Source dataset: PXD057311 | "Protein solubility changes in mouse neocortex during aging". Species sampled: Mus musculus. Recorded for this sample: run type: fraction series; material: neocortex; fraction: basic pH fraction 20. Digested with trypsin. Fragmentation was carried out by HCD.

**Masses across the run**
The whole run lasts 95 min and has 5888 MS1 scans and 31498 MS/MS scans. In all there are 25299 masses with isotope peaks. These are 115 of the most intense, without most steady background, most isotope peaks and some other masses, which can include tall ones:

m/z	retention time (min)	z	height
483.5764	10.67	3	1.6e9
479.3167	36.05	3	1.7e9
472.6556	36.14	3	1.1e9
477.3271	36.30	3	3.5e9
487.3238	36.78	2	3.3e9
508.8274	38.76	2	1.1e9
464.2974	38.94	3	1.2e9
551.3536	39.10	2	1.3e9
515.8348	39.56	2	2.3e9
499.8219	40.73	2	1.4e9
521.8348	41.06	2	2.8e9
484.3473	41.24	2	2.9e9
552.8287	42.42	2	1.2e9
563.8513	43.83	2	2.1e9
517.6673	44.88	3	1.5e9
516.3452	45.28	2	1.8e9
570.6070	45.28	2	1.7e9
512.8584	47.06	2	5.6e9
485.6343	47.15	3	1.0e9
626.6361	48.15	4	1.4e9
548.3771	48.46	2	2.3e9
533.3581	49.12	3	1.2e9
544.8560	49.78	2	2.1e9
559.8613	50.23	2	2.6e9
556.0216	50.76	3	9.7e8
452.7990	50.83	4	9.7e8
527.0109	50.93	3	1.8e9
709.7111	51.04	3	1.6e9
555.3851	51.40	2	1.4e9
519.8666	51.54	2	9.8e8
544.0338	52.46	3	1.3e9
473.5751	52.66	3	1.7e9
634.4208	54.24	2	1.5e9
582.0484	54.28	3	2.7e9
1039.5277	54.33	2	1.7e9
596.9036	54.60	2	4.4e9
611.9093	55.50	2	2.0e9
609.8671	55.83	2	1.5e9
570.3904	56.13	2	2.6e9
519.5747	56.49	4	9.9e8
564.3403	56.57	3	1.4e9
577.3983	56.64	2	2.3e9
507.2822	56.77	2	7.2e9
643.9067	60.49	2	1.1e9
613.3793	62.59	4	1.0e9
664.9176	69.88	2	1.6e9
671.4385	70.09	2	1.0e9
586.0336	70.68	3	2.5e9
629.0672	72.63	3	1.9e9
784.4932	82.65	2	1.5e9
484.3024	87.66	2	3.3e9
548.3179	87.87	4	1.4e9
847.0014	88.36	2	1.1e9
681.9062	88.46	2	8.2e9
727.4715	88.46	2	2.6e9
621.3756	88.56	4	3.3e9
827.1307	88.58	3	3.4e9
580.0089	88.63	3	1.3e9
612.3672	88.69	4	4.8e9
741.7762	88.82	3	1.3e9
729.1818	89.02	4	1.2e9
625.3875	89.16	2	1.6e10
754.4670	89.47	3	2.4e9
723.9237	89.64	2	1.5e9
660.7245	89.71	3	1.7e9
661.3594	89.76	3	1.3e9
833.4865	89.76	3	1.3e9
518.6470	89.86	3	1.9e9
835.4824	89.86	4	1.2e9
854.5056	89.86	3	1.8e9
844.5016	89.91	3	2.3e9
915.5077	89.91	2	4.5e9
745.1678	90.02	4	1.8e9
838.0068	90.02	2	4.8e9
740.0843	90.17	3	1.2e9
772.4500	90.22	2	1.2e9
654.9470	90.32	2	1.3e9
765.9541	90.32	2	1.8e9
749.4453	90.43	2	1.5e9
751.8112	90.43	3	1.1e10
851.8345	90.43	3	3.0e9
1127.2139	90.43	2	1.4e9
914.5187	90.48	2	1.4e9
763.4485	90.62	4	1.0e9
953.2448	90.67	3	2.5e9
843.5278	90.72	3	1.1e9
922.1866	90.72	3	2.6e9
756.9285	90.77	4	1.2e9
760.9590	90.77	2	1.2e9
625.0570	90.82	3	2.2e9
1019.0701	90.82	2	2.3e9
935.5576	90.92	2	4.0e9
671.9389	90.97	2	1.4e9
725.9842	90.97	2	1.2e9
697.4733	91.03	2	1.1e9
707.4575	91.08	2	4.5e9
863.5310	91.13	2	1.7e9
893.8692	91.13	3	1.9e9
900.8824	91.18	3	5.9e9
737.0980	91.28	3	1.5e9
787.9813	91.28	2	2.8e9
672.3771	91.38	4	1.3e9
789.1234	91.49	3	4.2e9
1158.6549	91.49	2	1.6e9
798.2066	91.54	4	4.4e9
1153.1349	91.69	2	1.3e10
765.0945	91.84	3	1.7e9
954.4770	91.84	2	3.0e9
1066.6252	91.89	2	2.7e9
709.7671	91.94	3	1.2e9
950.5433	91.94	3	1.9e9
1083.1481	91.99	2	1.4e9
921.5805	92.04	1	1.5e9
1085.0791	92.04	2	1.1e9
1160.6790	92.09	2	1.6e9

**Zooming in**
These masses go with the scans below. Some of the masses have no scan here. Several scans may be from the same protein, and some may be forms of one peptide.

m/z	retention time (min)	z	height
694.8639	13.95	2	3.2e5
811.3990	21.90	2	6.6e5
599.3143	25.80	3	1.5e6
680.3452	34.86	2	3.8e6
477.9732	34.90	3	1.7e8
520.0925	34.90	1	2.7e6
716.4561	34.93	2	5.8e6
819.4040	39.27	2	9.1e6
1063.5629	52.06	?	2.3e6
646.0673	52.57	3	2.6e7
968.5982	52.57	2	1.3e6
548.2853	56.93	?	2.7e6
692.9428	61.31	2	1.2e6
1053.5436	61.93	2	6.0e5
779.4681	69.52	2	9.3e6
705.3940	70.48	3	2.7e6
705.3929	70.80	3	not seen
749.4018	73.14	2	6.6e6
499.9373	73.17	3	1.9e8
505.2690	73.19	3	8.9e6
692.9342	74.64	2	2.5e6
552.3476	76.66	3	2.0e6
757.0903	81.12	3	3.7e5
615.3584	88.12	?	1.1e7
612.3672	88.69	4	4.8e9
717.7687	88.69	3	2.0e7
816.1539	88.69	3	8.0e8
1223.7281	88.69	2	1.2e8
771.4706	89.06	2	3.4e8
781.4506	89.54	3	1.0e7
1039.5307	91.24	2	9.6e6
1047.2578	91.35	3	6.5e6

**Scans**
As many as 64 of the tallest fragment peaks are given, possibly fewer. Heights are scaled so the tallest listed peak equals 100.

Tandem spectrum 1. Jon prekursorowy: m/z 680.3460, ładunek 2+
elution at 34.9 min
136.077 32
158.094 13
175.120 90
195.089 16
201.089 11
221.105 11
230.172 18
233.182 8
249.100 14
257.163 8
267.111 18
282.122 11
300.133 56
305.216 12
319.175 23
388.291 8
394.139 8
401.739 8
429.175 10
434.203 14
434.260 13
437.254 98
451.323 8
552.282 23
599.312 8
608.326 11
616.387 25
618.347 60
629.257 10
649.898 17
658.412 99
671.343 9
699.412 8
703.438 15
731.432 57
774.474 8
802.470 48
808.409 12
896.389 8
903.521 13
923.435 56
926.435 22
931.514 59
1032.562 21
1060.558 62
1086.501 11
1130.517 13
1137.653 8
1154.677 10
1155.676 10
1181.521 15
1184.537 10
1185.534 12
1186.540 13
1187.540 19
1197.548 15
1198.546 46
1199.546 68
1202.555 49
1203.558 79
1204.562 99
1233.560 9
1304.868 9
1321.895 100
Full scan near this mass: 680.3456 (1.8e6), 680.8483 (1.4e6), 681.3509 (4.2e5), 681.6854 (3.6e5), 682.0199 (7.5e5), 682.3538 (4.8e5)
Annotated peaks:
* 175.120 = y1 +R
* 437.254 = y3 +YV
* 552.282 = y4 +D
* 926.435 = y8
* 434.260 = b1 +[TMTpro]-E
* 608.326 = b3 +SS
* 808.409 = b5 +AE
* 923.435 = b6 +D
* 1086.501 = b7 +Y
* 158.094 = y1-NH3
* 257.163 = y2-NH3
* 671.343 = p-H2O²⁺
* 136.077 = imm Y
* 305.216 = cleaved tag
Sequence: [TMTpro]-ESSAEDYVR (0.99)
Protein: Glutamate receptor ionotropic, NMDA 3A (Grin3a, A2AIR5)

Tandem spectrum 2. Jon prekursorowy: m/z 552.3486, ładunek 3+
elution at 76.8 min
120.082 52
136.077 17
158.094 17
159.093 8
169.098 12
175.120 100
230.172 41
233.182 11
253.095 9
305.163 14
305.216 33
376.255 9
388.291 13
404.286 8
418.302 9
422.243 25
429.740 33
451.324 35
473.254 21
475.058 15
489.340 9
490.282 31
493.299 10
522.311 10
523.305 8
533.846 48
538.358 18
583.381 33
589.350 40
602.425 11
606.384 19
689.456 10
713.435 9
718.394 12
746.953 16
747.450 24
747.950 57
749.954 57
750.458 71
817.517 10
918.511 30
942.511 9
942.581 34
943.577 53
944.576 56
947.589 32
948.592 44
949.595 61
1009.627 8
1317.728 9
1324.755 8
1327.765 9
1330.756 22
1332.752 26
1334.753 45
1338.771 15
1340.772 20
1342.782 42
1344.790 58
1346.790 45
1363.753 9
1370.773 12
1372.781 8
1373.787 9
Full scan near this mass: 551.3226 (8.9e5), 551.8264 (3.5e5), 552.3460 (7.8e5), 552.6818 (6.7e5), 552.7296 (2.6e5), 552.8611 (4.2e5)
Annotated peaks:
* 175.120 = y1 +R
* 490.282 = y4 +PAF
* 589.350 = y5 +V
* 718.394 = y6 +E
* 918.511 = y8 +SL
* 533.846 = b4²⁺
* 583.381 = b5²⁺ +V
* 158.094 = y1-NH3
* 305.163 = y2-NH3
* 473.254 = y4-NH3
* 120.082 = imm F
* 305.216 = cleaved tag
Sequence: [TMTpro]-K[TMTpro]SLEVPAFR (0.99)
Protein: Diacylglycerol kinase theta (Dgkq, Q6P5E8)

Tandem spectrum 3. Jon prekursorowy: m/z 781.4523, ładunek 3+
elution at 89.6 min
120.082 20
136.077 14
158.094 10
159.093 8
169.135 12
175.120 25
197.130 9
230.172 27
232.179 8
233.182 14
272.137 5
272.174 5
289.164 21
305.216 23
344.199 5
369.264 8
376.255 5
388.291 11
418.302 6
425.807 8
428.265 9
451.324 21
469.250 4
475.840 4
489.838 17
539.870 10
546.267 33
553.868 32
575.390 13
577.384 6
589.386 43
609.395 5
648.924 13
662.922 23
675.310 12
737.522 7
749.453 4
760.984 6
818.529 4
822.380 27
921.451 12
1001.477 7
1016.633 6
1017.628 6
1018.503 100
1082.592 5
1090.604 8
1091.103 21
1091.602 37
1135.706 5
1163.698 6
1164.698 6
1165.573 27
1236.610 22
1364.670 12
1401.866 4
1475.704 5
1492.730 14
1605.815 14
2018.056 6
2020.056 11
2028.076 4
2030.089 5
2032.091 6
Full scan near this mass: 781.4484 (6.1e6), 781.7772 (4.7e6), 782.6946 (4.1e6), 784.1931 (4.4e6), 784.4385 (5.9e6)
Annotated peaks:
* 175.120 = y1 +R
* 289.164 = y3 +GG
* 546.267 = y6 +GAE
* 675.310 = y7 +E
* 822.380 = y8 +F
* 921.451 = y9 +V
* 1018.503 = y10 +P
* 1165.573 = y11 +F
* 1236.610 = y12 +A
* 1364.670 = y13 +Q
* 1492.730 = y14 +Q
* 1605.815 = y15 +I
* 737.522 = b1 +[TMTpro]-K[TMTpro]
* 369.264 = b1²⁺
* 425.807 = b2²⁺ +I
* 489.838 = b3²⁺ +Q
* 553.868 = b4²⁺ +Q
* 589.386 = b5²⁺ +A
* 662.922 = b6²⁺ +F
* 760.984 = b8²⁺ +PV
* 158.094 = y1-NH3
* 272.137 = y3-NH3
* 1001.477 = y10-NH3
* 1475.704 = y14-NH3
* 169.135 = internal PV-CO
* 197.130 = internal PV
* 344.199 = internal FPV
* 120.082 = imm F
* 305.216 = cleaved tag
Sequence: [TMTpro]-K[TMTpro]IQQAFPVFEGAEGGR (0.99)
Protein: IgE-binding protein (Iap, P03975)

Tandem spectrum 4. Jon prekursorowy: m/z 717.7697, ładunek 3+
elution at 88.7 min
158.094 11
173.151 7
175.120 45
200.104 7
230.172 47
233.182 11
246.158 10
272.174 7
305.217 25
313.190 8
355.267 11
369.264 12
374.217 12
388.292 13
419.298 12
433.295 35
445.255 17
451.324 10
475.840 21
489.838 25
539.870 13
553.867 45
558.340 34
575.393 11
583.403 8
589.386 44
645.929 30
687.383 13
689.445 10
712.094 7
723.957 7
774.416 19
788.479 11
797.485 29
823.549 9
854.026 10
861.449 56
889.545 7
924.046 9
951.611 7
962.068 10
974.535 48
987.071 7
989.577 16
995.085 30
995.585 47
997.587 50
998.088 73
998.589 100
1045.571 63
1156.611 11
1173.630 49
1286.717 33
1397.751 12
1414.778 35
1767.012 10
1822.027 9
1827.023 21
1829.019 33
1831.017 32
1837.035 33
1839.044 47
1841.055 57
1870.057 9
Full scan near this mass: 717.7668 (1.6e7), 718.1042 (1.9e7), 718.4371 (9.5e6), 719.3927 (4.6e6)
Annotated peaks:
* 175.120 = y1 +R
* 246.158 = y2 +A
* 374.217 = y3 +Q
* 445.255 = y4 +A
* 558.340 = y5 +L
* 687.383 = y6 +E
* 774.416 = y7 +S
* 861.449 = y8 +S
* 974.535 = y9 +L
* 1045.571 = y10 +A
* 1173.630 = y11 +Q
* 1286.717 = y12 +L
* 1414.778 = y13 +Q
* 369.264 = b1²⁺ +[TMTpro]-K[TMTpro]
* 433.295 = b2²⁺ +Q
* 489.838 = b3²⁺ +L
* 553.867 = b4²⁺ +Q
* 589.386 = b5²⁺ +A
* 645.929 = b6²⁺ +L
* 689.445 = b7²⁺ +S
* 797.485 = b9²⁺ +SE
* 854.026 = b10²⁺ +L
* 889.545 = b11²⁺ +A
* 158.094 = y1-NH3
* 1156.611 = y11-NH3
* 1397.751 = y13-NH3
* 723.957 = b8-H2O²⁺
* 788.479 = b9-H2O²⁺
* 712.094 = p-NH3³⁺
* 200.104 = internal QA
* 313.190 = internal LQA
* 305.217 = cleaved tag
Sequence: [TMTpro]-K[TMTpro]QLQALSSELAQAR (0.99)
Protein: Radixin (Rdx, P26043)

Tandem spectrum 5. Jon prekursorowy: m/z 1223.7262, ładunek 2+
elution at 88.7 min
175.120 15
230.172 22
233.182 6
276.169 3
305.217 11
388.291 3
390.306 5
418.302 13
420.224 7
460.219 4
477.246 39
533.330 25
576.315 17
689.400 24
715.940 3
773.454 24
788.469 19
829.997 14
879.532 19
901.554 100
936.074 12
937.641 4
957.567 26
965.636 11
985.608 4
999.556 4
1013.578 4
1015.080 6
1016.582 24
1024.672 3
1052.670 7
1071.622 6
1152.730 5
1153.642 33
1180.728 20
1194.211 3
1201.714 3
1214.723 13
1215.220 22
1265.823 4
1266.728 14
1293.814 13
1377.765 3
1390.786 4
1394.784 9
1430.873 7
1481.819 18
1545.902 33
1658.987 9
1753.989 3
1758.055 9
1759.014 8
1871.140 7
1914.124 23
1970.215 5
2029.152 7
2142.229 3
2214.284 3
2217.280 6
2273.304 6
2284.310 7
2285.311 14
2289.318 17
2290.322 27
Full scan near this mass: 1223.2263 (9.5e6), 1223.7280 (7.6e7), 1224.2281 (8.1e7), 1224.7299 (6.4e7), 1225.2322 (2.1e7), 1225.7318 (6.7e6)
Annotated peaks:
* 175.120 = y1 +R
* 276.169 = y2 +T
* 420.224 = y4 +GS
* 477.246 = y5 +G
* 576.315 = y6 +V
* 689.400 = y7 +L
* 788.469 = y8 +V
* 901.554 = y9 +I
* 1016.582 = y10 +D
* 1153.642 = y11 +H
* 1266.728 = y12 +I
* 1394.784 = y13 +Q
* 1481.819 = y14 +S
* 1914.124 = y15 +K[TMTpro]
* 957.567 = y15²⁺
* 2029.152 = y16 +D
* 1015.080 = y16²⁺
* 418.302 = b1 +[TMTpro]-L
* 533.330 = b2 +D
* 965.636 = b3 +K[TMTpro]
* 1052.670 = b4 +S
* 1180.728 = b5 +Q
* 1293.814 = b6 +I
* 1430.873 = b7 +H
* 1545.902 = b8 +D
* 773.454 = b8²⁺
* 1658.987 = b9 +I
* 829.997 = b9²⁺
* 1758.055 = b10 +V
* 879.532 = b10²⁺
* 1871.140 = b11 +L
* 936.074 = b11²⁺
* 1970.215 = b12 +V
* 985.608 = b12²⁺
* 460.219 = y5-NH3
* 999.556 = y10-NH3
* 1377.765 = y13-NH3
* 390.306 = a1
* 937.641 = a3
* 1024.672 = a4
* 1152.730 = a5
* 1265.823 = a6
* 1214.723 = p-H2O²⁺
* 1215.220 = p-NH3²⁺
* 305.217 = cleaved tag
Sequence: [TMTpro]-LDK[TMTpro]SQIHDIVLVGGSTR (0.99)
Protein: Heat shock cognate 71 kDa protein (Hspa8, P63017)

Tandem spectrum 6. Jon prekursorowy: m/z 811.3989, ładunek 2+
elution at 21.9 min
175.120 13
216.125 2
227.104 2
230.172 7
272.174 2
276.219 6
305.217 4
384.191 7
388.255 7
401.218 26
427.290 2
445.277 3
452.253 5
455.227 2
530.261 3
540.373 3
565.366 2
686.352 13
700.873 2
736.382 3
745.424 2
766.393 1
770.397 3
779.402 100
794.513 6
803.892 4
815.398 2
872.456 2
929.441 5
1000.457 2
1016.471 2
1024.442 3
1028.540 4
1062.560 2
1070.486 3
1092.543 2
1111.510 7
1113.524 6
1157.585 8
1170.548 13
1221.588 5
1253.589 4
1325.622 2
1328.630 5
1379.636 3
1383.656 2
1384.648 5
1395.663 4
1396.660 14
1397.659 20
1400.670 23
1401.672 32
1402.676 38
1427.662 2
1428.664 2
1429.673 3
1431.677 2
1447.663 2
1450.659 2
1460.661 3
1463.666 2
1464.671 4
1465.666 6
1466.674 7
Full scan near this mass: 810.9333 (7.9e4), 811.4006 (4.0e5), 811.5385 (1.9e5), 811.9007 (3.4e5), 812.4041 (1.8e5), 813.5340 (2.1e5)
Annotated peaks:
* 175.120 = y1 +R
* 401.218 = y3 +PE
* 530.261 = y4 +E
* 686.352 = y6 +GV
* 815.398 = y7 +E
* 929.441 = y9 +GG
* 1016.471 = y10 +S
* 1113.524 = y11 +P
* 1170.548 = y12 +G
* 452.253 = b1 +[TMTpro]-M[Oxidation]
* 1092.543 = b9
* 1221.588 = b10 +E
* 384.191 = y3-NH3
* 445.277 = b2-CH4SO
* 872.456 = b7-CH4SO
* 1028.540 = b9-CH4SO
* 1157.585 = b10-CH4SO
* 1429.673 = b12-H2O
* 779.402 = p-CH4SO²⁺
* 305.217 = cleaved tag
Sequence: [TMTpro]-M[Oxidation]GPSGGEGVEPER (0.99)
Protein: LIM and SH3 domain protein 1 (Lasp1, Q61792)

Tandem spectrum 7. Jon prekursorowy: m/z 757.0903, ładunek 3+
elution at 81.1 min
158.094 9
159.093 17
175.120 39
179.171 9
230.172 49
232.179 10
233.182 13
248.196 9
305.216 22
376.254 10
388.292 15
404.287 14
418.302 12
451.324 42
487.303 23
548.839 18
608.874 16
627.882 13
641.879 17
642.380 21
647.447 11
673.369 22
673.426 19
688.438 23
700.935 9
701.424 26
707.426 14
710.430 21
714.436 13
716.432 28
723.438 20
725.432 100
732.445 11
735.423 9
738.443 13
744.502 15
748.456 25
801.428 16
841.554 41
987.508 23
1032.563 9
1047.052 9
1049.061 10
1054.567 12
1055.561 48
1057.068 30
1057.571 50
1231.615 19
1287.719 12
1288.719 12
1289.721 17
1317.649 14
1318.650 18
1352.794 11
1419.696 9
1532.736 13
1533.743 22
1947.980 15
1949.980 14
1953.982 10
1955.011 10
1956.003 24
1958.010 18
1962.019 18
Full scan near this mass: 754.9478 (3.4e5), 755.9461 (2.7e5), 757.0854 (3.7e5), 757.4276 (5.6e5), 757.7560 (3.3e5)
Annotated peaks:
* 175.120 = y1 +R
* 487.303 = y4 +LQA
* 673.369 = y6 +GE
* 801.428 = y7 +Q
* 987.508 = y8 +W
* 1317.649 = y11 +SGW
* 1532.736 = y13 +NT
* 548.839 = b5²⁺
* 641.879 = b6²⁺ +W
* 158.094 = y1-NH3
* 159.093 = imm W
* 305.216 = cleaved tag
* 642.380 = b6²⁺+i
* 1318.650 = y11+i
* 1533.743 = y13+i
Sequence: [TMTpro]-K[TMTpro]NTSGWWQGELQAR (0.99)
Protein: Intersectin-2 (Itsn2, Q9Z0R6)

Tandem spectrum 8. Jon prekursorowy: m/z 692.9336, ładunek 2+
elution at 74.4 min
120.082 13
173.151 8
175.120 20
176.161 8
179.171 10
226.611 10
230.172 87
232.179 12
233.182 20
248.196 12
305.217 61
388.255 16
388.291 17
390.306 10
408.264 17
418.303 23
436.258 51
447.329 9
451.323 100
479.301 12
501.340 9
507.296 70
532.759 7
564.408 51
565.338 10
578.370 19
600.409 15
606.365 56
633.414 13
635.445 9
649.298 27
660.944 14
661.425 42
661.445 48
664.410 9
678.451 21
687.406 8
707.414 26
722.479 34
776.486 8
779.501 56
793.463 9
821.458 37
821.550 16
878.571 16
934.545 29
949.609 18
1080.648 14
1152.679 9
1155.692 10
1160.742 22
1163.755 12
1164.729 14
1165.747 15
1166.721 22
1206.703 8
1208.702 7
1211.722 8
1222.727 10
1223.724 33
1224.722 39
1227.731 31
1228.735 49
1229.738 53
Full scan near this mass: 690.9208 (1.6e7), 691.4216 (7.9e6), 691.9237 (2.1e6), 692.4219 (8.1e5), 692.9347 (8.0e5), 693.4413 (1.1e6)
Annotated peaks:
* 451.323 = y1 +K[TMTpro]
* 564.408 = y2 +L
* 678.451 = y3 +N
* 779.501 = y4 +T
* 878.571 = y5 +V
* 949.609 = y6 +A
* 436.258 = b1 +[TMTpro]-M
* 507.296 = b2 +A
* 606.365 = b3 +V
* 707.414 = b4 +T
* 821.458 = b5 +N
* 934.545 = b6 +L
* 661.425 = y3-NH3
* 408.264 = a1
* 479.301 = a2
* 578.370 = a3
* 793.463 = a5
* 305.217 = cleaved tag
Sequence: [TMTpro]-MAVTNLK[TMTpro] (0.99)
Protein: Exocyst complex component 2 (Exoc2, Q9D4H1)

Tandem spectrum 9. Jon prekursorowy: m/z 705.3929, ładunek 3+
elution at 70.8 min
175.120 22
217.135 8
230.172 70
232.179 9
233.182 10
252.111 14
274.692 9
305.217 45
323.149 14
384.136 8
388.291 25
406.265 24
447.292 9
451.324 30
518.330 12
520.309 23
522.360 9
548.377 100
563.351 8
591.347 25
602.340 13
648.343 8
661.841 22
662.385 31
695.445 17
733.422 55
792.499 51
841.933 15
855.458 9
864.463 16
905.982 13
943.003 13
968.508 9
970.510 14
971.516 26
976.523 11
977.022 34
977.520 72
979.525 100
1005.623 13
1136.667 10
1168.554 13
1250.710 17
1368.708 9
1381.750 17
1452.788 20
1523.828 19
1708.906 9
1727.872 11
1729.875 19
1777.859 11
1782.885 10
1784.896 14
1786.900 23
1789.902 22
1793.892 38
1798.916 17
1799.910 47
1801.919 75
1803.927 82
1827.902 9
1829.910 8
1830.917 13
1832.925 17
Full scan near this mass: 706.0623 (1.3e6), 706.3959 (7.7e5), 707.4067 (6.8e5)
Annotated peaks:
* 451.324 = y1 +K[TMTpro]
* 548.377 = y2 +P
* 274.692 = y2²⁺
* 695.445 = y3 +F
* 792.499 = y4 +P
* 1005.623 = y6 +GR
* 1136.667 = y7 +M
* 1250.710 = y8 +N
* 1381.750 = y9 +M
* 1452.788 = y10 +A
* 1523.828 = y11 +A
* 1708.906 = y13 +NA
* 406.265 = b1 +[TMTpro]-T
* 520.309 = b2 +N
* 591.347 = b3 +A
* 662.385 = b4 +A
* 733.422 = b5 +A
* 864.463 = b6 +M
* 661.841 = b10²⁺
* 563.351 = a3
* 305.217 = cleaved tag
Sequence: [TMTpro]-TNAAAMNMGRPFPK[TMTpro] (0.99)
Protein: La-related protein 4 (Larp4, Q8BWW4)

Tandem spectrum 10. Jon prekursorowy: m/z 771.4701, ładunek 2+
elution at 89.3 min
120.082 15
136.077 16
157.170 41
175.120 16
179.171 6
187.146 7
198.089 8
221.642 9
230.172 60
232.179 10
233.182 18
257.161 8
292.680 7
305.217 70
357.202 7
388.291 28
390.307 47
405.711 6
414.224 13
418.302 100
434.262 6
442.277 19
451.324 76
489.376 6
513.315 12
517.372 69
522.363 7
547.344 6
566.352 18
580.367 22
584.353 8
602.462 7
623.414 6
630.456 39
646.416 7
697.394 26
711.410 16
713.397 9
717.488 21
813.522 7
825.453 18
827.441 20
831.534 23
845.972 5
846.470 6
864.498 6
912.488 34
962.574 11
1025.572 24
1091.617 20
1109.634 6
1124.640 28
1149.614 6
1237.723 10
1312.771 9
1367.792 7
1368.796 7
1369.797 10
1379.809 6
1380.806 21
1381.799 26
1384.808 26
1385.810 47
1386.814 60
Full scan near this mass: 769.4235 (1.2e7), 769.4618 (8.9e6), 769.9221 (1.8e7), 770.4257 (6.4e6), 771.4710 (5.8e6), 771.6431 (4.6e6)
Annotated peaks:
* 451.324 = y1 +K[TMTpro]
* 580.367 = y2 +E
* 711.410 = y3 +M
* 825.453 = y4 +N
* 912.488 = y5 +S
* 1025.572 = y6 +L
* 1124.640 = y7 +V
* 418.302 = b1 +[TMTpro]-I
* 517.372 = b2 +V
* 630.456 = b3 +L
* 717.488 = b4 +S
* 831.534 = b5 +N
* 962.574 = b6 +M
* 1091.617 = b7 +E
* 813.522 = b5-H2O
* 390.307 = a1
* 489.376 = a2
* 602.462 = a3
* 305.217 = cleaved tag
Sequence: [TMTpro]-IVLSNMEK[TMTpro] (0.99)
Protein: Inositol monophosphatase 1 (Impa1, O55023)

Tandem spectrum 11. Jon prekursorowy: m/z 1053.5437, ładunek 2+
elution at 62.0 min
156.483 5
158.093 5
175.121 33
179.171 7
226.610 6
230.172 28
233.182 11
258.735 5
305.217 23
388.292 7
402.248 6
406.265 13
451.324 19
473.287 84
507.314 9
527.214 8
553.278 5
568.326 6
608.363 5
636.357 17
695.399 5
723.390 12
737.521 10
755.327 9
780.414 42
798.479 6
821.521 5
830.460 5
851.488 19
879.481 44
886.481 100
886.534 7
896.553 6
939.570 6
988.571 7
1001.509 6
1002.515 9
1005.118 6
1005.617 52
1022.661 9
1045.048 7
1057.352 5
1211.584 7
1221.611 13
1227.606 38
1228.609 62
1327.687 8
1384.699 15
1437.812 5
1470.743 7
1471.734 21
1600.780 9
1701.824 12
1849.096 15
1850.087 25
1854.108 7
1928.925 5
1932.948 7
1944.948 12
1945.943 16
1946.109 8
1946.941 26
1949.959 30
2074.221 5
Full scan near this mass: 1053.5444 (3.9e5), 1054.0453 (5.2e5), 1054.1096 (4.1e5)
Annotated peaks:
* 175.121 = y1 +R
* 402.248 = y3 +QV
* 473.287 = y4 +A
* 886.481 = y8
* 1001.509 = y9 +D
* 1227.606 = y11 +PE
* 1470.743 = y14 +SGV
* 406.265 = b1 +[TMTpro]-T
* 507.314 = b2 +T
* 636.357 = b3 +E
* 723.390 = b4 +S
* 780.414 = b5 +G
* 879.481 = b6 +V
* 158.093 = y1-NH3
* 608.363 = a3
* 695.399 = a4
* 851.488 = a6
* 527.214 = internal PEDGQ
* 305.217 = cleaved tag
Sequence: [TMTpro]-TTESGVPEDGQLDAQVR (0.99)
Protein: Dedicator of cytokinesis protein 6 (Dock6, Q8VDR9)

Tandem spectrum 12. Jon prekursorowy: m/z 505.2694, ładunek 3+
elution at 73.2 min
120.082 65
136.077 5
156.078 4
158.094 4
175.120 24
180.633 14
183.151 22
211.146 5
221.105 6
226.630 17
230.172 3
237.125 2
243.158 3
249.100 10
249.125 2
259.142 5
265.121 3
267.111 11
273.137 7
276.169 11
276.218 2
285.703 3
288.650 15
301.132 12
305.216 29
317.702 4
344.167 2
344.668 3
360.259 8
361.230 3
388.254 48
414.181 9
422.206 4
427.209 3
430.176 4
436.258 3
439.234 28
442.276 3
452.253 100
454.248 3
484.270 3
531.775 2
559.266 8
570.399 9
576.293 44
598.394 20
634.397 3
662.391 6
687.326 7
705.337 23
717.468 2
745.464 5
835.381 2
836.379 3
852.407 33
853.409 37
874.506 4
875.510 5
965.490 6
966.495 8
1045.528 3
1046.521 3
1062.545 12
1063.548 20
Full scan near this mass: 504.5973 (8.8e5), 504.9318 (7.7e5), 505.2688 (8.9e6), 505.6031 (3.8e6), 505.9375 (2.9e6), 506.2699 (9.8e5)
Annotated peaks:
* 175.120 = y1 +R
* 276.169 = y2 +T
* 439.234 = y3 +Y
* 576.293 = y4 +H
* 288.650 = y4²⁺
* 705.337 = y5 +E
* 852.407 = y6 +F
* 965.490 = y7 +L
* 1062.545 = y8 +P
* 531.775 = y8²⁺
* 452.253 = b1 +[TMTpro]-M[Oxidation]
* 662.391 = b3 +PL
* 158.094 = y1-NH3
* 259.142 = y2-NH3
* 422.206 = y3-NH3
* 559.266 = y4-NH3
* 687.326 = y5-H2O
* 344.167 = y5-H2O²⁺
* 835.381 = y6-NH3
* 1045.528 = y8-NH3
* 598.394 = b3-CH4SO
* 745.464 = b4-CH4SO
* 874.506 = b5-CH4SO
* 634.397 = a3
* 183.151 = internal PL-CO
* 211.146 = internal PL
* 237.125 = internal YT-CO
* 249.100 = internal EH-H2O
* 265.121 = internal YT
* 267.111 = internal EH
* 273.137 = internal HY-CO
* 301.132 = internal HY
* 414.181 = internal FEH
* 430.176 = internal EHY
* 120.082 = imm F
* 136.077 = imm Y
* 305.216 = cleaved tag
* 836.379 = y6-NH3+i
* 853.409 = y6+i
Sequence: [TMTpro]-M[Oxidation]PLFEHYTR (0.99)
Protein: Cytosol aminopeptidase (Lap3, Q9CPY7)

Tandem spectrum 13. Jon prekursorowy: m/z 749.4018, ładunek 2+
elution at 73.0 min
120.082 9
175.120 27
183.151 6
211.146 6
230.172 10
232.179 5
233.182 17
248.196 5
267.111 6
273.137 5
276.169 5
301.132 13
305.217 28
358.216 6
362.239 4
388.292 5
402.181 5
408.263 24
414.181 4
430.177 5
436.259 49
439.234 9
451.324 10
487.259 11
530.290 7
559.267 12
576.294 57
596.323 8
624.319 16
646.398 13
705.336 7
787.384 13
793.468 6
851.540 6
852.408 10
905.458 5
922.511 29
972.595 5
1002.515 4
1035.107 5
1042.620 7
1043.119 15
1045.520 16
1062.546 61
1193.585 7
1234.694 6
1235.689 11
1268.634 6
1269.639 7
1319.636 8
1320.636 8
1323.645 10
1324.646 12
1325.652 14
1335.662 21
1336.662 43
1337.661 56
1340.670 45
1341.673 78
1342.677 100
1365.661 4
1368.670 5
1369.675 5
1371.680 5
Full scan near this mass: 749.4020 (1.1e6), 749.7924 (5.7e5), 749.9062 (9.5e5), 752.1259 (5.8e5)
Relative to scan 12, the neutral mass is about 16.00 Da lighter. Recurring here: that scan's y1, y2, y3, y4, y5, y6 and y8. Shifted by that mass: scan 12's b1 to 436.259, b3 to 646.398.
Annotated peaks:
* 175.120 = y1 +R
* 276.169 = y2 +T
* 439.234 = y3 +Y
* 576.294 = y4 +H
* 705.336 = y5 +E
* 852.408 = y6 +F
* 1062.546 = y8 +PL
* 436.259 = b1 +[TMTpro]-M
* 646.398 = b3 +PL
* 793.468 = b4 +F
* 922.511 = b5 +E
* 530.290 = b6²⁺ +H
* 559.267 = y4-NH3
* 1045.520 = y8-NH3
* 408.263 = a1
* 358.216 = internal PLF
* 402.181 = internal HYT
* 414.181 = internal FEH
* 430.177 = internal EHY
* 487.259 = internal PLFE
* 624.319 = internal PLFEH
* 787.384 = internal PLFEHY
* 120.082 = imm F
* 305.217 = cleaved tag
Sequence: [TMTpro]-MPLFEHYTR (0.99)
Protein: Cytosol aminopeptidase (Lap3, Q9CPY7)

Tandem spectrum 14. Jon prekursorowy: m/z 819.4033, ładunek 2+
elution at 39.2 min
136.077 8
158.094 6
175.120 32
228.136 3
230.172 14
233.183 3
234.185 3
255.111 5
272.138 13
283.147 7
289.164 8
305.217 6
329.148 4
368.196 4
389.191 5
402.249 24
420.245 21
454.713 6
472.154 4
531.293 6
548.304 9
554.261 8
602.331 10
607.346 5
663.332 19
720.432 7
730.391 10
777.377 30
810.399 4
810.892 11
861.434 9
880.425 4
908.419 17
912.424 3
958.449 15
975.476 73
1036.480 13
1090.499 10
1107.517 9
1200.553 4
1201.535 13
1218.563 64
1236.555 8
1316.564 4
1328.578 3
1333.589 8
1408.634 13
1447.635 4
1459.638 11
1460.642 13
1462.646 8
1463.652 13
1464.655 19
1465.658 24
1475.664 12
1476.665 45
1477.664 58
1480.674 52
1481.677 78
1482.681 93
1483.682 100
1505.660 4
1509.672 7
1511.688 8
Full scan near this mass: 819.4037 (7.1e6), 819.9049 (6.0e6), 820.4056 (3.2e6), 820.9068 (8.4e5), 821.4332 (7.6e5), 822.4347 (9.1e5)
Annotated peaks:
* 175.120 = y1 +R
* 289.164 = y2 +N
* 402.249 = y3 +L
* 531.293 = y4 +E
* 602.331 = y5 +A
* 730.391 = y6 +Q
* 861.434 = y7 +M
* 975.476 = y8 +N
* 1090.499 = y9 +D
* 1218.563 = y10 +Q
* 420.245 = b1 +[TMTpro]-D
* 548.304 = b2 +Q
* 663.332 = b3 +D
* 777.377 = b4 +N
* 908.419 = b5 +M
* 1036.480 = b6 +Q
* 1107.517 = b7 +A
* 1236.555 = b8 +E
* 158.094 = y1-NH3
* 272.138 = y2-NH3
* 958.449 = y8-NH3
* 1200.553 = y10-H2O
* 1201.535 = y10-NH3
* 880.425 = a5
* 810.399 = p-H2O²⁺
* 810.892 = p-NH3²⁺
* 228.136 = internal LN
* 329.148 = internal QAE
* 305.217 = cleaved tag
Sequence: [TMTpro]-DQDNMQAELNR (0.99)
Protein: Kinesin-1 heavy chain (Kif5b, Q61768)

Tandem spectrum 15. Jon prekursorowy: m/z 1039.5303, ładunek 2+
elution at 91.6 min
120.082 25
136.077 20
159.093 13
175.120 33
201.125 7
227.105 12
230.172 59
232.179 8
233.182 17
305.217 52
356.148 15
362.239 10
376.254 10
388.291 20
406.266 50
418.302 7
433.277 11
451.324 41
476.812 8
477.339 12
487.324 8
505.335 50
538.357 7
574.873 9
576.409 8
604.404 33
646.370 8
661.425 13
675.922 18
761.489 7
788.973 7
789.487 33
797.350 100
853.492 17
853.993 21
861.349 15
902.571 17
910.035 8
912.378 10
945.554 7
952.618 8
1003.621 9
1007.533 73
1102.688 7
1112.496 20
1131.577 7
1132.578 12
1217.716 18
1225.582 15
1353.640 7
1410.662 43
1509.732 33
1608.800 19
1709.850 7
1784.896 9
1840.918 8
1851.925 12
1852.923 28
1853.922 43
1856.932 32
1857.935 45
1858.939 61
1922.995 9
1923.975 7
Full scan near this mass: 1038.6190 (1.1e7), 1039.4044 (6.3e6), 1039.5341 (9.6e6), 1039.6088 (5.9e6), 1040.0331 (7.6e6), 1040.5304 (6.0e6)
Annotated peaks:
* 175.120 = y1 +R
* 861.349 = y7
* 406.266 = b1 +[TMTpro]-T
* 505.335 = b2 +V
* 604.404 = b3 +V
* 661.425 = b4 +G
* 789.487 = b5 +Q
* 902.571 = b6 +I
* 1003.621 = b7 +T
* 1102.688 = b8 +V
* 1217.716 = b9 +D
* 797.350 = y7-CH4SO
* 912.378 = y8-CH4SO
* 1112.496 = y10-CH4SO
* 1225.582 = y11-CH4SO
* 1353.640 = y12-CH4SO
* 1410.662 = y13-CH4SO
* 1509.732 = y14-CH4SO
* 1608.800 = y15-CH4SO
* 487.324 = b2-H2O
* 477.339 = a2
* 576.409 = a3
* 761.489 = a5
* 1007.533 = p-CH4SO²⁺
* 136.077 = imm Y
* 305.217 = cleaved tag
Sequence: [TMTpro]-TVVGQITVDMM[Oxidation]YGGMR (0.35); alternatively [TMTpro]-TVVGQITVDMMYGGM[Oxidation]R (0.35); alternatively [TMTpro]-TVVGQITVDM[Oxidation]MYGGMR (0.30)
The doubt is over which residue is modified.
Protein: Citrate synthase, mitochondrial (Cs, Q9CZU6)

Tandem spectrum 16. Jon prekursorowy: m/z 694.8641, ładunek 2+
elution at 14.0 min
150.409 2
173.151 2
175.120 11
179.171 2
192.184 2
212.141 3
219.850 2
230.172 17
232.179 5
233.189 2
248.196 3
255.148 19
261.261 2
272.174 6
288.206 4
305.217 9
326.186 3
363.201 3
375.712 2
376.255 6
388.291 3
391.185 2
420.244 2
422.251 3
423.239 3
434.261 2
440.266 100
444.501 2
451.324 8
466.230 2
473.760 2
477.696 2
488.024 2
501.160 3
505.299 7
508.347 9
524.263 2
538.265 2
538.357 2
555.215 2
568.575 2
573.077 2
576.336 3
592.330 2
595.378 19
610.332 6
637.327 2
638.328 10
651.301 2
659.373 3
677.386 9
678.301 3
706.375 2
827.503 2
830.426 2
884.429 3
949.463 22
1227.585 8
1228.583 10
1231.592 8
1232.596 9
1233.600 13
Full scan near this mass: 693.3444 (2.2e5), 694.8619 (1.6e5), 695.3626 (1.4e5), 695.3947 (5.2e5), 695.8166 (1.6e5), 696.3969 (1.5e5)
Annotated peaks:
* 175.120 = y1 +R
* 272.174 = y2 +P
* 440.266 = y4 +PA
* 884.429 = y8
* 376.255 = b1 +[TMTpro]-A
* 505.299 = b2 +E
* 592.330 = b3 +S
* 706.375 = b4 +N
* 949.463 = b6 +QD
* 255.148 = y2-NH3
* 326.186 = y3-NH3
* 423.239 = y4-NH3
* 538.265 = y5-NH3
* 305.217 = cleaved tag
Sequence: [TMTpro]-AESNQDPAPR (0.99)
Protein: C-Jun-amino-terminal kinase-interacting protein 1 (Mapk8ip1, Q9WVI9)

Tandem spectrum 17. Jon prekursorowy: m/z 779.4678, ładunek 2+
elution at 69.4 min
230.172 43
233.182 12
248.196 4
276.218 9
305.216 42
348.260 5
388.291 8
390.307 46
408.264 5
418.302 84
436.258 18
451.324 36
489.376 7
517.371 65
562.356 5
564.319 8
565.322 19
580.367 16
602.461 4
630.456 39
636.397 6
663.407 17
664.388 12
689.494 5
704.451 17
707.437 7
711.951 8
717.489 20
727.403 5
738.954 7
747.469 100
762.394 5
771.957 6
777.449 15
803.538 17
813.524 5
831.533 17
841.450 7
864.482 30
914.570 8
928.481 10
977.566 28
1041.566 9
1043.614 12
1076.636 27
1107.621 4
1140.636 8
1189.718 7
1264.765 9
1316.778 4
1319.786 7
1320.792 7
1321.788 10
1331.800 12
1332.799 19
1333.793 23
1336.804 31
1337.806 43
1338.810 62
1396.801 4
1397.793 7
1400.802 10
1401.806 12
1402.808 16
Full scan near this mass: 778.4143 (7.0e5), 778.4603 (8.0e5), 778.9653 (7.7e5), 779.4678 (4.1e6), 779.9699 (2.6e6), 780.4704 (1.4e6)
Against scan 10, the neutral mass is about 16.00 Da heavier. The peaks in common include scan 10's b1, b2, b3, b4, b5, y1 and y2. Moved by the same mass: that scan's b7 to 1107.621, y3 to 727.403, y4 to 841.450, y5 to 928.481, y6 to 1041.566.
Annotated peaks:
* 451.324 = y1 +K[TMTpro]
* 580.367 = y2 +E
* 727.403 = y3 +M[Oxidation]
* 841.450 = y4 +N
* 928.481 = y5 +S
* 1041.566 = y6 +L
* 1140.636 = y7 +V
* 418.302 = b1 +[TMTpro]-I
* 517.371 = b2 +V
* 630.456 = b3 +L
* 717.489 = b4 +S
* 831.533 = b5 +N
* 1107.621 = b7 +M[Oxidation]E
* 562.356 = y2-H2O
* 663.407 = y3-CH4SO
* 777.449 = y4-CH4SO
* 864.482 = y5-CH4SO
* 977.566 = y6-CH4SO
* 1076.636 = y7-CH4SO
* 813.524 = b5-H2O
* 914.570 = b6-CH4SO
* 1043.614 = b7-CH4SO
* 390.307 = a1
* 489.376 = a2
* 602.461 = a3
* 689.494 = a4
* 803.538 = a5
* 747.469 = p-CH4SO²⁺
* 305.216 = cleaved tag
Sequence: [TMTpro]-IVLSNM[Oxidation]EK[TMTpro] (0.99)
Protein: Inositol monophosphatase 1 (Impa1, O55023)

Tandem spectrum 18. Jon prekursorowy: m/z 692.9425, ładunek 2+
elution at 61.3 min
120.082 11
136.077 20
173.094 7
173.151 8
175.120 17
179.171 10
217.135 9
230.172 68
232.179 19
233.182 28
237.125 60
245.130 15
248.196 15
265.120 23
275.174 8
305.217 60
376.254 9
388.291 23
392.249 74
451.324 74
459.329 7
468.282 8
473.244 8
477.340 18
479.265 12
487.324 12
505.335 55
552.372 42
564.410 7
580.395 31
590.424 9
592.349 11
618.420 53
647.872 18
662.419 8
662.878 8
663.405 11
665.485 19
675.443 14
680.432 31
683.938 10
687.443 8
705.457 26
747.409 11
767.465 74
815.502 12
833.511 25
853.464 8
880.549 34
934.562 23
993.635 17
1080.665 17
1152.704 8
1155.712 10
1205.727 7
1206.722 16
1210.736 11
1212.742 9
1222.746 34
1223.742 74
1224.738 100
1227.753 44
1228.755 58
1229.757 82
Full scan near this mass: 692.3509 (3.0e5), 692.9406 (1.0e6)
Annotated peaks:
* 451.324 = y1 +K[TMTpro]
* 552.372 = y2 +T
* 680.432 = y3 +Q
* 767.465 = y4 +S
* 880.549 = y5 +L
* 993.635 = y6 +I
* 392.249 = b1 +[TMTpro]-S
* 505.335 = b2 +I
* 618.420 = b3 +L
* 705.457 = b4 +S
* 833.511 = b5 +Q
* 934.562 = b6 +T
* 662.419 = y3-H2O
* 663.405 = y3-NH3
* 487.324 = b2-H2O
* 687.443 = b4-H2O
* 815.502 = b5-H2O
* 477.340 = a2
* 590.424 = a3
* 683.938 = p-H2O²⁺
* 305.217 = cleaved tag
Sequence: [TMTpro]-SILSQTK[TMTpro] (0.99)
Protein: Tyrosine-protein phosphatase non-receptor type 13 (Ptpn13, Q64512)

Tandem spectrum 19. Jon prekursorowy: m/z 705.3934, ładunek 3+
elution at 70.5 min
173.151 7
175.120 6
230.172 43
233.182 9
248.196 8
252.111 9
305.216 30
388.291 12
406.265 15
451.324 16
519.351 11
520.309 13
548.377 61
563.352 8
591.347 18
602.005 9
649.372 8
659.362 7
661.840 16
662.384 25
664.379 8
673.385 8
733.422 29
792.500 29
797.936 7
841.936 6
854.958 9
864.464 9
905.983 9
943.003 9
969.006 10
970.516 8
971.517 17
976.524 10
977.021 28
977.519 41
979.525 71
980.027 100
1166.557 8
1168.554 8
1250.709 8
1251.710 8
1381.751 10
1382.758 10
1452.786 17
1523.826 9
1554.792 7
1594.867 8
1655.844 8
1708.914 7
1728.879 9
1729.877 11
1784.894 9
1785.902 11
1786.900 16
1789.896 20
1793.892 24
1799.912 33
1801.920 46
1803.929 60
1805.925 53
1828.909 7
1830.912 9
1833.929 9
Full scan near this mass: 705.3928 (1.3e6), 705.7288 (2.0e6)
Same precursor as scan 9 and at about the same time. Recurring here: scan 9's y1, y2, y4, y8, y9, y10, y11 and y13.
Annotated peaks:
* 451.324 = y1 +K[TMTpro]
* 548.377 = y2 +P
* 792.500 = y4 +PF
* 1250.709 = y8
* 1381.751 = y9 +M
* 1452.786 = y10 +A
* 1523.826 = y11 +A
* 1594.867 = y12 +A
* 797.936 = y12²⁺
* 1708.914 = y13 +N
* 854.958 = y13²⁺
* 406.265 = b1 +[TMTpro]-T
* 520.309 = b2 +N
* 591.347 = b3 +A
* 662.384 = b4 +A
* 733.422 = b5 +A
* 864.464 = b6 +M
* 661.840 = b10²⁺
* 563.352 = a3
* 305.216 = cleaved tag
* 1251.710 = y8+i
* 1382.758 = y9+i
Sequence: [TMTpro]-TNAAAMNMGRPFPK[TMTpro] (0.99)
Protein: La-related protein 4 (Larp4, Q8BWW4)

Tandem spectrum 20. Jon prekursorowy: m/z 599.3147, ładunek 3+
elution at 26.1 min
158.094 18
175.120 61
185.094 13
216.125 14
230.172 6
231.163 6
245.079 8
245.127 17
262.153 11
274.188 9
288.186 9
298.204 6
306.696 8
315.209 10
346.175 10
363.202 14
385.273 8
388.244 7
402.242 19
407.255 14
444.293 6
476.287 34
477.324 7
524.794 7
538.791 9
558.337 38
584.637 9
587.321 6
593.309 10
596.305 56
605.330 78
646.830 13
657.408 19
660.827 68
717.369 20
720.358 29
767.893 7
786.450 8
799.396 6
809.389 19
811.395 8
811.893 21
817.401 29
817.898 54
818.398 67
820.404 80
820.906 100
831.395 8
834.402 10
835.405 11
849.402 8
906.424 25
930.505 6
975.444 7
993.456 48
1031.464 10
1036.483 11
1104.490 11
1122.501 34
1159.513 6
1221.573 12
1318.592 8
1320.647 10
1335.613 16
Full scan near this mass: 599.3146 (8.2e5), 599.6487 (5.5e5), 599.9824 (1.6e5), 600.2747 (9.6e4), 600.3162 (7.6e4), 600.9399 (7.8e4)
Annotated peaks:
* 175.120 = y1 +R
* 262.153 = y2 +S
* 363.202 = y3 +T
* 476.287 = y4 +L
* 605.330 = y5 +E
* 720.358 = y6 +D
* 849.402 = y7 +E
* 906.424 = y8 +G
* 993.456 = y9 +S
* 1122.501 = y10 +E
* 1221.573 = y11 +V
* 1335.613 = y12 +N
* 231.163 = b1²⁺ +[TMTpro]-R
* 288.186 = b2²⁺ +N
* 402.242 = b4²⁺ +VE
* 538.791 = b7²⁺ +SGE
* 596.305 = b8²⁺ +D
* 1320.647 = b9 +E
* 660.827 = b9²⁺
* 717.369 = b10²⁺ +L
* 767.893 = b11²⁺ +T
* 158.094 = y1-NH3
* 245.127 = y2-NH3
* 346.175 = y3-NH3
* 587.321 = y5-H2O
* 831.395 = y7-H2O
* 975.444 = y9-H2O
* 1104.490 = y10-H2O
* 1318.592 = y12-NH3
* 558.337 = b2-NH3
* 657.408 = b3-NH3
* 786.450 = b4-NH3
* 930.505 = b6-NH3
* 593.309 = p-H2O³⁺
* 245.079 = internal ED
Sequence: [TMTpro]-RNVESGEDELTSR (0.99)
Protein: Serine/threonine-protein phosphatase PGAM5, mitochondrial (Pgam5, Q8BX10)

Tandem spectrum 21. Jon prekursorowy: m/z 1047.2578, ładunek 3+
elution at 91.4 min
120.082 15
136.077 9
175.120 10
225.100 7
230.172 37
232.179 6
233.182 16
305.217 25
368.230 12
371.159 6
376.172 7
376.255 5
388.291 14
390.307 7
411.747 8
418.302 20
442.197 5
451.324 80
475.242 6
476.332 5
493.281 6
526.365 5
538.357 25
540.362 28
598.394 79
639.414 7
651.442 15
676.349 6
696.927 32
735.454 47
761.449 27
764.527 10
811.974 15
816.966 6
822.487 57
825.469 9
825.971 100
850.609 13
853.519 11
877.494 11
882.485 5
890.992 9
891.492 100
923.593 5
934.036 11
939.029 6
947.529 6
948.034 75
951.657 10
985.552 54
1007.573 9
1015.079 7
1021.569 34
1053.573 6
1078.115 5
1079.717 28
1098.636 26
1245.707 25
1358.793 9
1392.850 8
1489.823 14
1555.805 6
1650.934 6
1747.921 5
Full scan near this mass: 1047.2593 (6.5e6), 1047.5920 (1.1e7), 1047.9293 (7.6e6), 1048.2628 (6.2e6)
Annotated peaks:
* 451.324 = y1 +K[TMTpro]
* 598.394 = y2 +F
* 735.454 = y3 +H
* 368.230 = y3²⁺
* 822.487 = y4 +S
* 411.747 = y4²⁺
* 985.552 = y5 +Y
* 493.281 = y5²⁺
* 1098.636 = y6 +I
* 1245.707 = y7 +F
* 1358.793 = y8 +L
* 1489.823 = y9 +M
* 1747.921 = y11 +EE
* 418.302 = b1 +[TMTpro]-L
* 850.609 = b2 +K[TMTpro]
* 951.657 = b3 +T
* 476.332 = b3²⁺
* 1079.717 = b4 +Q
* 540.362 = b4²⁺
* 639.414 = b6²⁺ +PT
* 1392.850 = b7 +D
* 696.927 = b7²⁺
* 761.449 = b8²⁺ +E
* 1650.934 = b9 +E
* 825.971 = b9²⁺
* 891.492 = b10²⁺ +M
* 948.034 = b11²⁺ +L
* 1021.569 = b12²⁺ +F
* 1078.115 = b13²⁺ +I
* 816.966 = b9-H2O²⁺
* 882.485 = b10-H2O²⁺
* 939.029 = b11-H2O²⁺
* 390.307 = a1
* 225.100 = internal SH
* 442.197 = internal QPTD
* 120.082 = imm F
* 136.077 = imm Y
* 305.217 = cleaved tag
Sequence: [TMTpro]-LK[TMTpro]TQPTDEEMLFIYSHFK[TMTpro] (0.99)
Protein: Acyl-CoA-binding protein (Dbi, P31786)

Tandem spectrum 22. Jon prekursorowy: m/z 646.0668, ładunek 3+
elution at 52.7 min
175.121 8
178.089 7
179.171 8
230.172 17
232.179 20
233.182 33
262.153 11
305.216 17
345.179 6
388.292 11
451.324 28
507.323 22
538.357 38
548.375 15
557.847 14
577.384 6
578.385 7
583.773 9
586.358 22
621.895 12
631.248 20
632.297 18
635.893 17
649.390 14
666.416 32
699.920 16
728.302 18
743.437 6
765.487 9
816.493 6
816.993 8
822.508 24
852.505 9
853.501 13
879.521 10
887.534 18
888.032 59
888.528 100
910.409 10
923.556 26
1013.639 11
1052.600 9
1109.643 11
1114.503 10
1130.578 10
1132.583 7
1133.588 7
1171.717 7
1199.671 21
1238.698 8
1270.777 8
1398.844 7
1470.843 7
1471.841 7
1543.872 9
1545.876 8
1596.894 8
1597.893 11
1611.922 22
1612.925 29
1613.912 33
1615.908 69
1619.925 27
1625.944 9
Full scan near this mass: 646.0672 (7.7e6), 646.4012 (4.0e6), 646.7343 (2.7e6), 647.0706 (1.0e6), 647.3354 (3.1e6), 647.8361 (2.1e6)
Annotated peaks:
* 451.324 = y1 +K[TMTpro]
* 538.357 = y2 +S
* 666.416 = y3 +Q
* 765.487 = y4 +V
* 822.508 = y5 +G
* 923.556 = y6 +T
* 1052.600 = y7 +E
* 1199.671 = y8 +F
* 1013.639 = b3 +[TMTpro]-K[TMTpro]FE
* 507.323 = b3²⁺
* 557.847 = b4²⁺ +T
* 1171.717 = b5 +G
* 586.358 = b5²⁺
* 1270.777 = b6 +V
* 635.893 = b6²⁺
* 1398.844 = b7 +Q
* 699.920 = b7²⁺
* 743.437 = b8²⁺ +S
* 649.390 = y3-NH3
* 305.216 = cleaved tag
Sequence: [TMTpro]-K[TMTpro]FETGVQSK[TMTpro] (0.99)
Protein: Junctional cadherin 5-associated protein (Jcad, Q5DTX6)

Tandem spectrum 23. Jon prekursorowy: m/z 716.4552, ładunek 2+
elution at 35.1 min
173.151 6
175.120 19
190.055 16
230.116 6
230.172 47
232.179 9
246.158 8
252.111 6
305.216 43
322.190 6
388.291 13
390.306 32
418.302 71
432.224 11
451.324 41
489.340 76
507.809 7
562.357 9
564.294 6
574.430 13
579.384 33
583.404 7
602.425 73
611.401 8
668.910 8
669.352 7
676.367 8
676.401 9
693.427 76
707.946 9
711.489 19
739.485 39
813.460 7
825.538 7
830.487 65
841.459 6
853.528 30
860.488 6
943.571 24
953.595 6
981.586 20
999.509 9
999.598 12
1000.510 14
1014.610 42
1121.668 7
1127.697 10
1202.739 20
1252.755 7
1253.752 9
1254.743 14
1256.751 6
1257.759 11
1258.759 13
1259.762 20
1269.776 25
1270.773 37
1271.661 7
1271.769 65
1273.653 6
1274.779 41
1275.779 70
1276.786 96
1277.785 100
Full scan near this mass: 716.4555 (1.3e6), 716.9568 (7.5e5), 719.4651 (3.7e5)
Annotated peaks:
* 451.324 = y1 +K[TMTpro]
* 579.384 = y2 +Q
* 693.427 = y3 +N
* 830.487 = y4 +H
* 943.571 = y5 +L
* 1014.610 = y6 +A
* 507.809 = y6²⁺
* 418.302 = b1 +[TMTpro]-I
* 489.340 = b2 +A
* 602.425 = b3 +L
* 739.485 = b4 +H
* 853.528 = b5 +N
* 981.586 = b6 +Q
* 562.357 = y2-NH3
* 676.401 = y3-NH3
* 813.460 = y4-NH3
* 390.306 = a1
* 574.430 = a3
* 711.489 = a4
* 825.538 = a5
* 953.595 = a6
* 707.946 = p-NH3²⁺
* 252.111 = internal HN
* 322.190 = internal ALH
* 305.216 = cleaved tag
Sequence: [TMTpro]-IALHNQK[TMTpro] (0.99)
Protein: CREB-regulated transcription coactivator 1 (Crtc1, Q68ED7)

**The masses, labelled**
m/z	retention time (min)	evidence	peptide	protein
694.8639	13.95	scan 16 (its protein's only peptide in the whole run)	[TMTpro]-AESNQDPAPR	Mapk8ip1 (rests on one peptide)
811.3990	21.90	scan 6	[TMTpro]-M[Oxidation]GPSGGEGVEPER	Lasp1
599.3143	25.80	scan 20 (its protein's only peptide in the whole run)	[TMTpro]-RNVESGEDELTSR	Pgam5 (rests on one peptide)
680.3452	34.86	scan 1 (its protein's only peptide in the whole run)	[TMTpro]-ESSAEDYVR	Grin3a (rests on one peptide)
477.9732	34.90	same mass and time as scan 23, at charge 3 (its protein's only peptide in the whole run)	[TMTpro]-IALHNQK[TMTpro]	Crtc1 (rests on one peptide)
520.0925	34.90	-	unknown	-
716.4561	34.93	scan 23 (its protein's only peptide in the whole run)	[TMTpro]-IALHNQK[TMTpro]	Crtc1 (rests on one peptide)
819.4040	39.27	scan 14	[TMTpro]-DQDNMQAELNR	Kif5b
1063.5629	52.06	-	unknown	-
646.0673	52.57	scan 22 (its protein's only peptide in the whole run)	[TMTpro]-K[TMTpro]FETGVQSK[TMTpro]	Jcad (rests on one peptide)
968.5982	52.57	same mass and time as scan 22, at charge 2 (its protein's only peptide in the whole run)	[TMTpro]-K[TMTpro]FETGVQSK[TMTpro]	Jcad (rests on one peptide)
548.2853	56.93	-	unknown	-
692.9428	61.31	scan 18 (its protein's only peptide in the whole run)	[TMTpro]-SILSQTK[TMTpro]	Ptpn13 (rests on one peptide)
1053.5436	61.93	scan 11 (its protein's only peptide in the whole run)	[TMTpro]-TTESGVPEDGQLDAQVR	Dock6 (rests on one peptide)
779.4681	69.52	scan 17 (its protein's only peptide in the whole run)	[TMTpro]-IVLSNM[Oxidation]EK[TMTpro]	Impa1 (rests on one peptide)
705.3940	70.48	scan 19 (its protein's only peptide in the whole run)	[TMTpro]-TNAAAMNMGRPFPK[TMTpro]	Larp4 (rests on one peptide)
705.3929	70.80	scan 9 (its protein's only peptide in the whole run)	[TMTpro]-TNAAAMNMGRPFPK[TMTpro]	Larp4 (rests on one peptide)
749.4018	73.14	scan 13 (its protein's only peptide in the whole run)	[TMTpro]-MPLFEHYTR	Lap3 (rests on one peptide)
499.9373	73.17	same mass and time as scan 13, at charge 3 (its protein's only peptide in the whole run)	[TMTpro]-MPLFEHYTR	Lap3 (rests on one peptide)
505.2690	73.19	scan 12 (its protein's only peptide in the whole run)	[TMTpro]-M[Oxidation]PLFEHYTR	Lap3 (rests on one peptide)
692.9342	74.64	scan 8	[TMTpro]-MAVTNLK[TMTpro]	Exoc2
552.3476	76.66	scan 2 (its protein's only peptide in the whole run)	[TMTpro]-K[TMTpro]SLEVPAFR	Dgkq (rests on one peptide)
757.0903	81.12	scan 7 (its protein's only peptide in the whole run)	[TMTpro]-K[TMTpro]NTSGWWQGELQAR	Itsn2 (rests on one peptide)
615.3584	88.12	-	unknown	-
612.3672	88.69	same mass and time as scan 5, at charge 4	[TMTpro]-LDK[TMTpro]SQIHDIVLVGGSTR	Hspa8
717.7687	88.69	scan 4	[TMTpro]-K[TMTpro]QLQALSSELAQAR	Rdx
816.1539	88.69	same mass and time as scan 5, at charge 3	[TMTpro]-LDK[TMTpro]SQIHDIVLVGGSTR	Hspa8
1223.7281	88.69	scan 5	[TMTpro]-LDK[TMTpro]SQIHDIVLVGGSTR	Hspa8
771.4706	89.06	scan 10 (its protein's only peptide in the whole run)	[TMTpro]-IVLSNMEK[TMTpro]	Impa1 (rests on one peptide)
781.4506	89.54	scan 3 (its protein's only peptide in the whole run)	[TMTpro]-K[TMTpro]IQQAFPVFEGAEGGR	Iap (rests on one peptide)
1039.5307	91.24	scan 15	[TMTpro]-TVVGQITVDMM[Oxidation]YGGMR (site uncertain)	Cs
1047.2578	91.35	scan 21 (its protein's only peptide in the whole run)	[TMTpro]-LK[TMTpro]TQPTDEEMLFIYSHFK[TMTpro]	Dbi (rests on one peptide)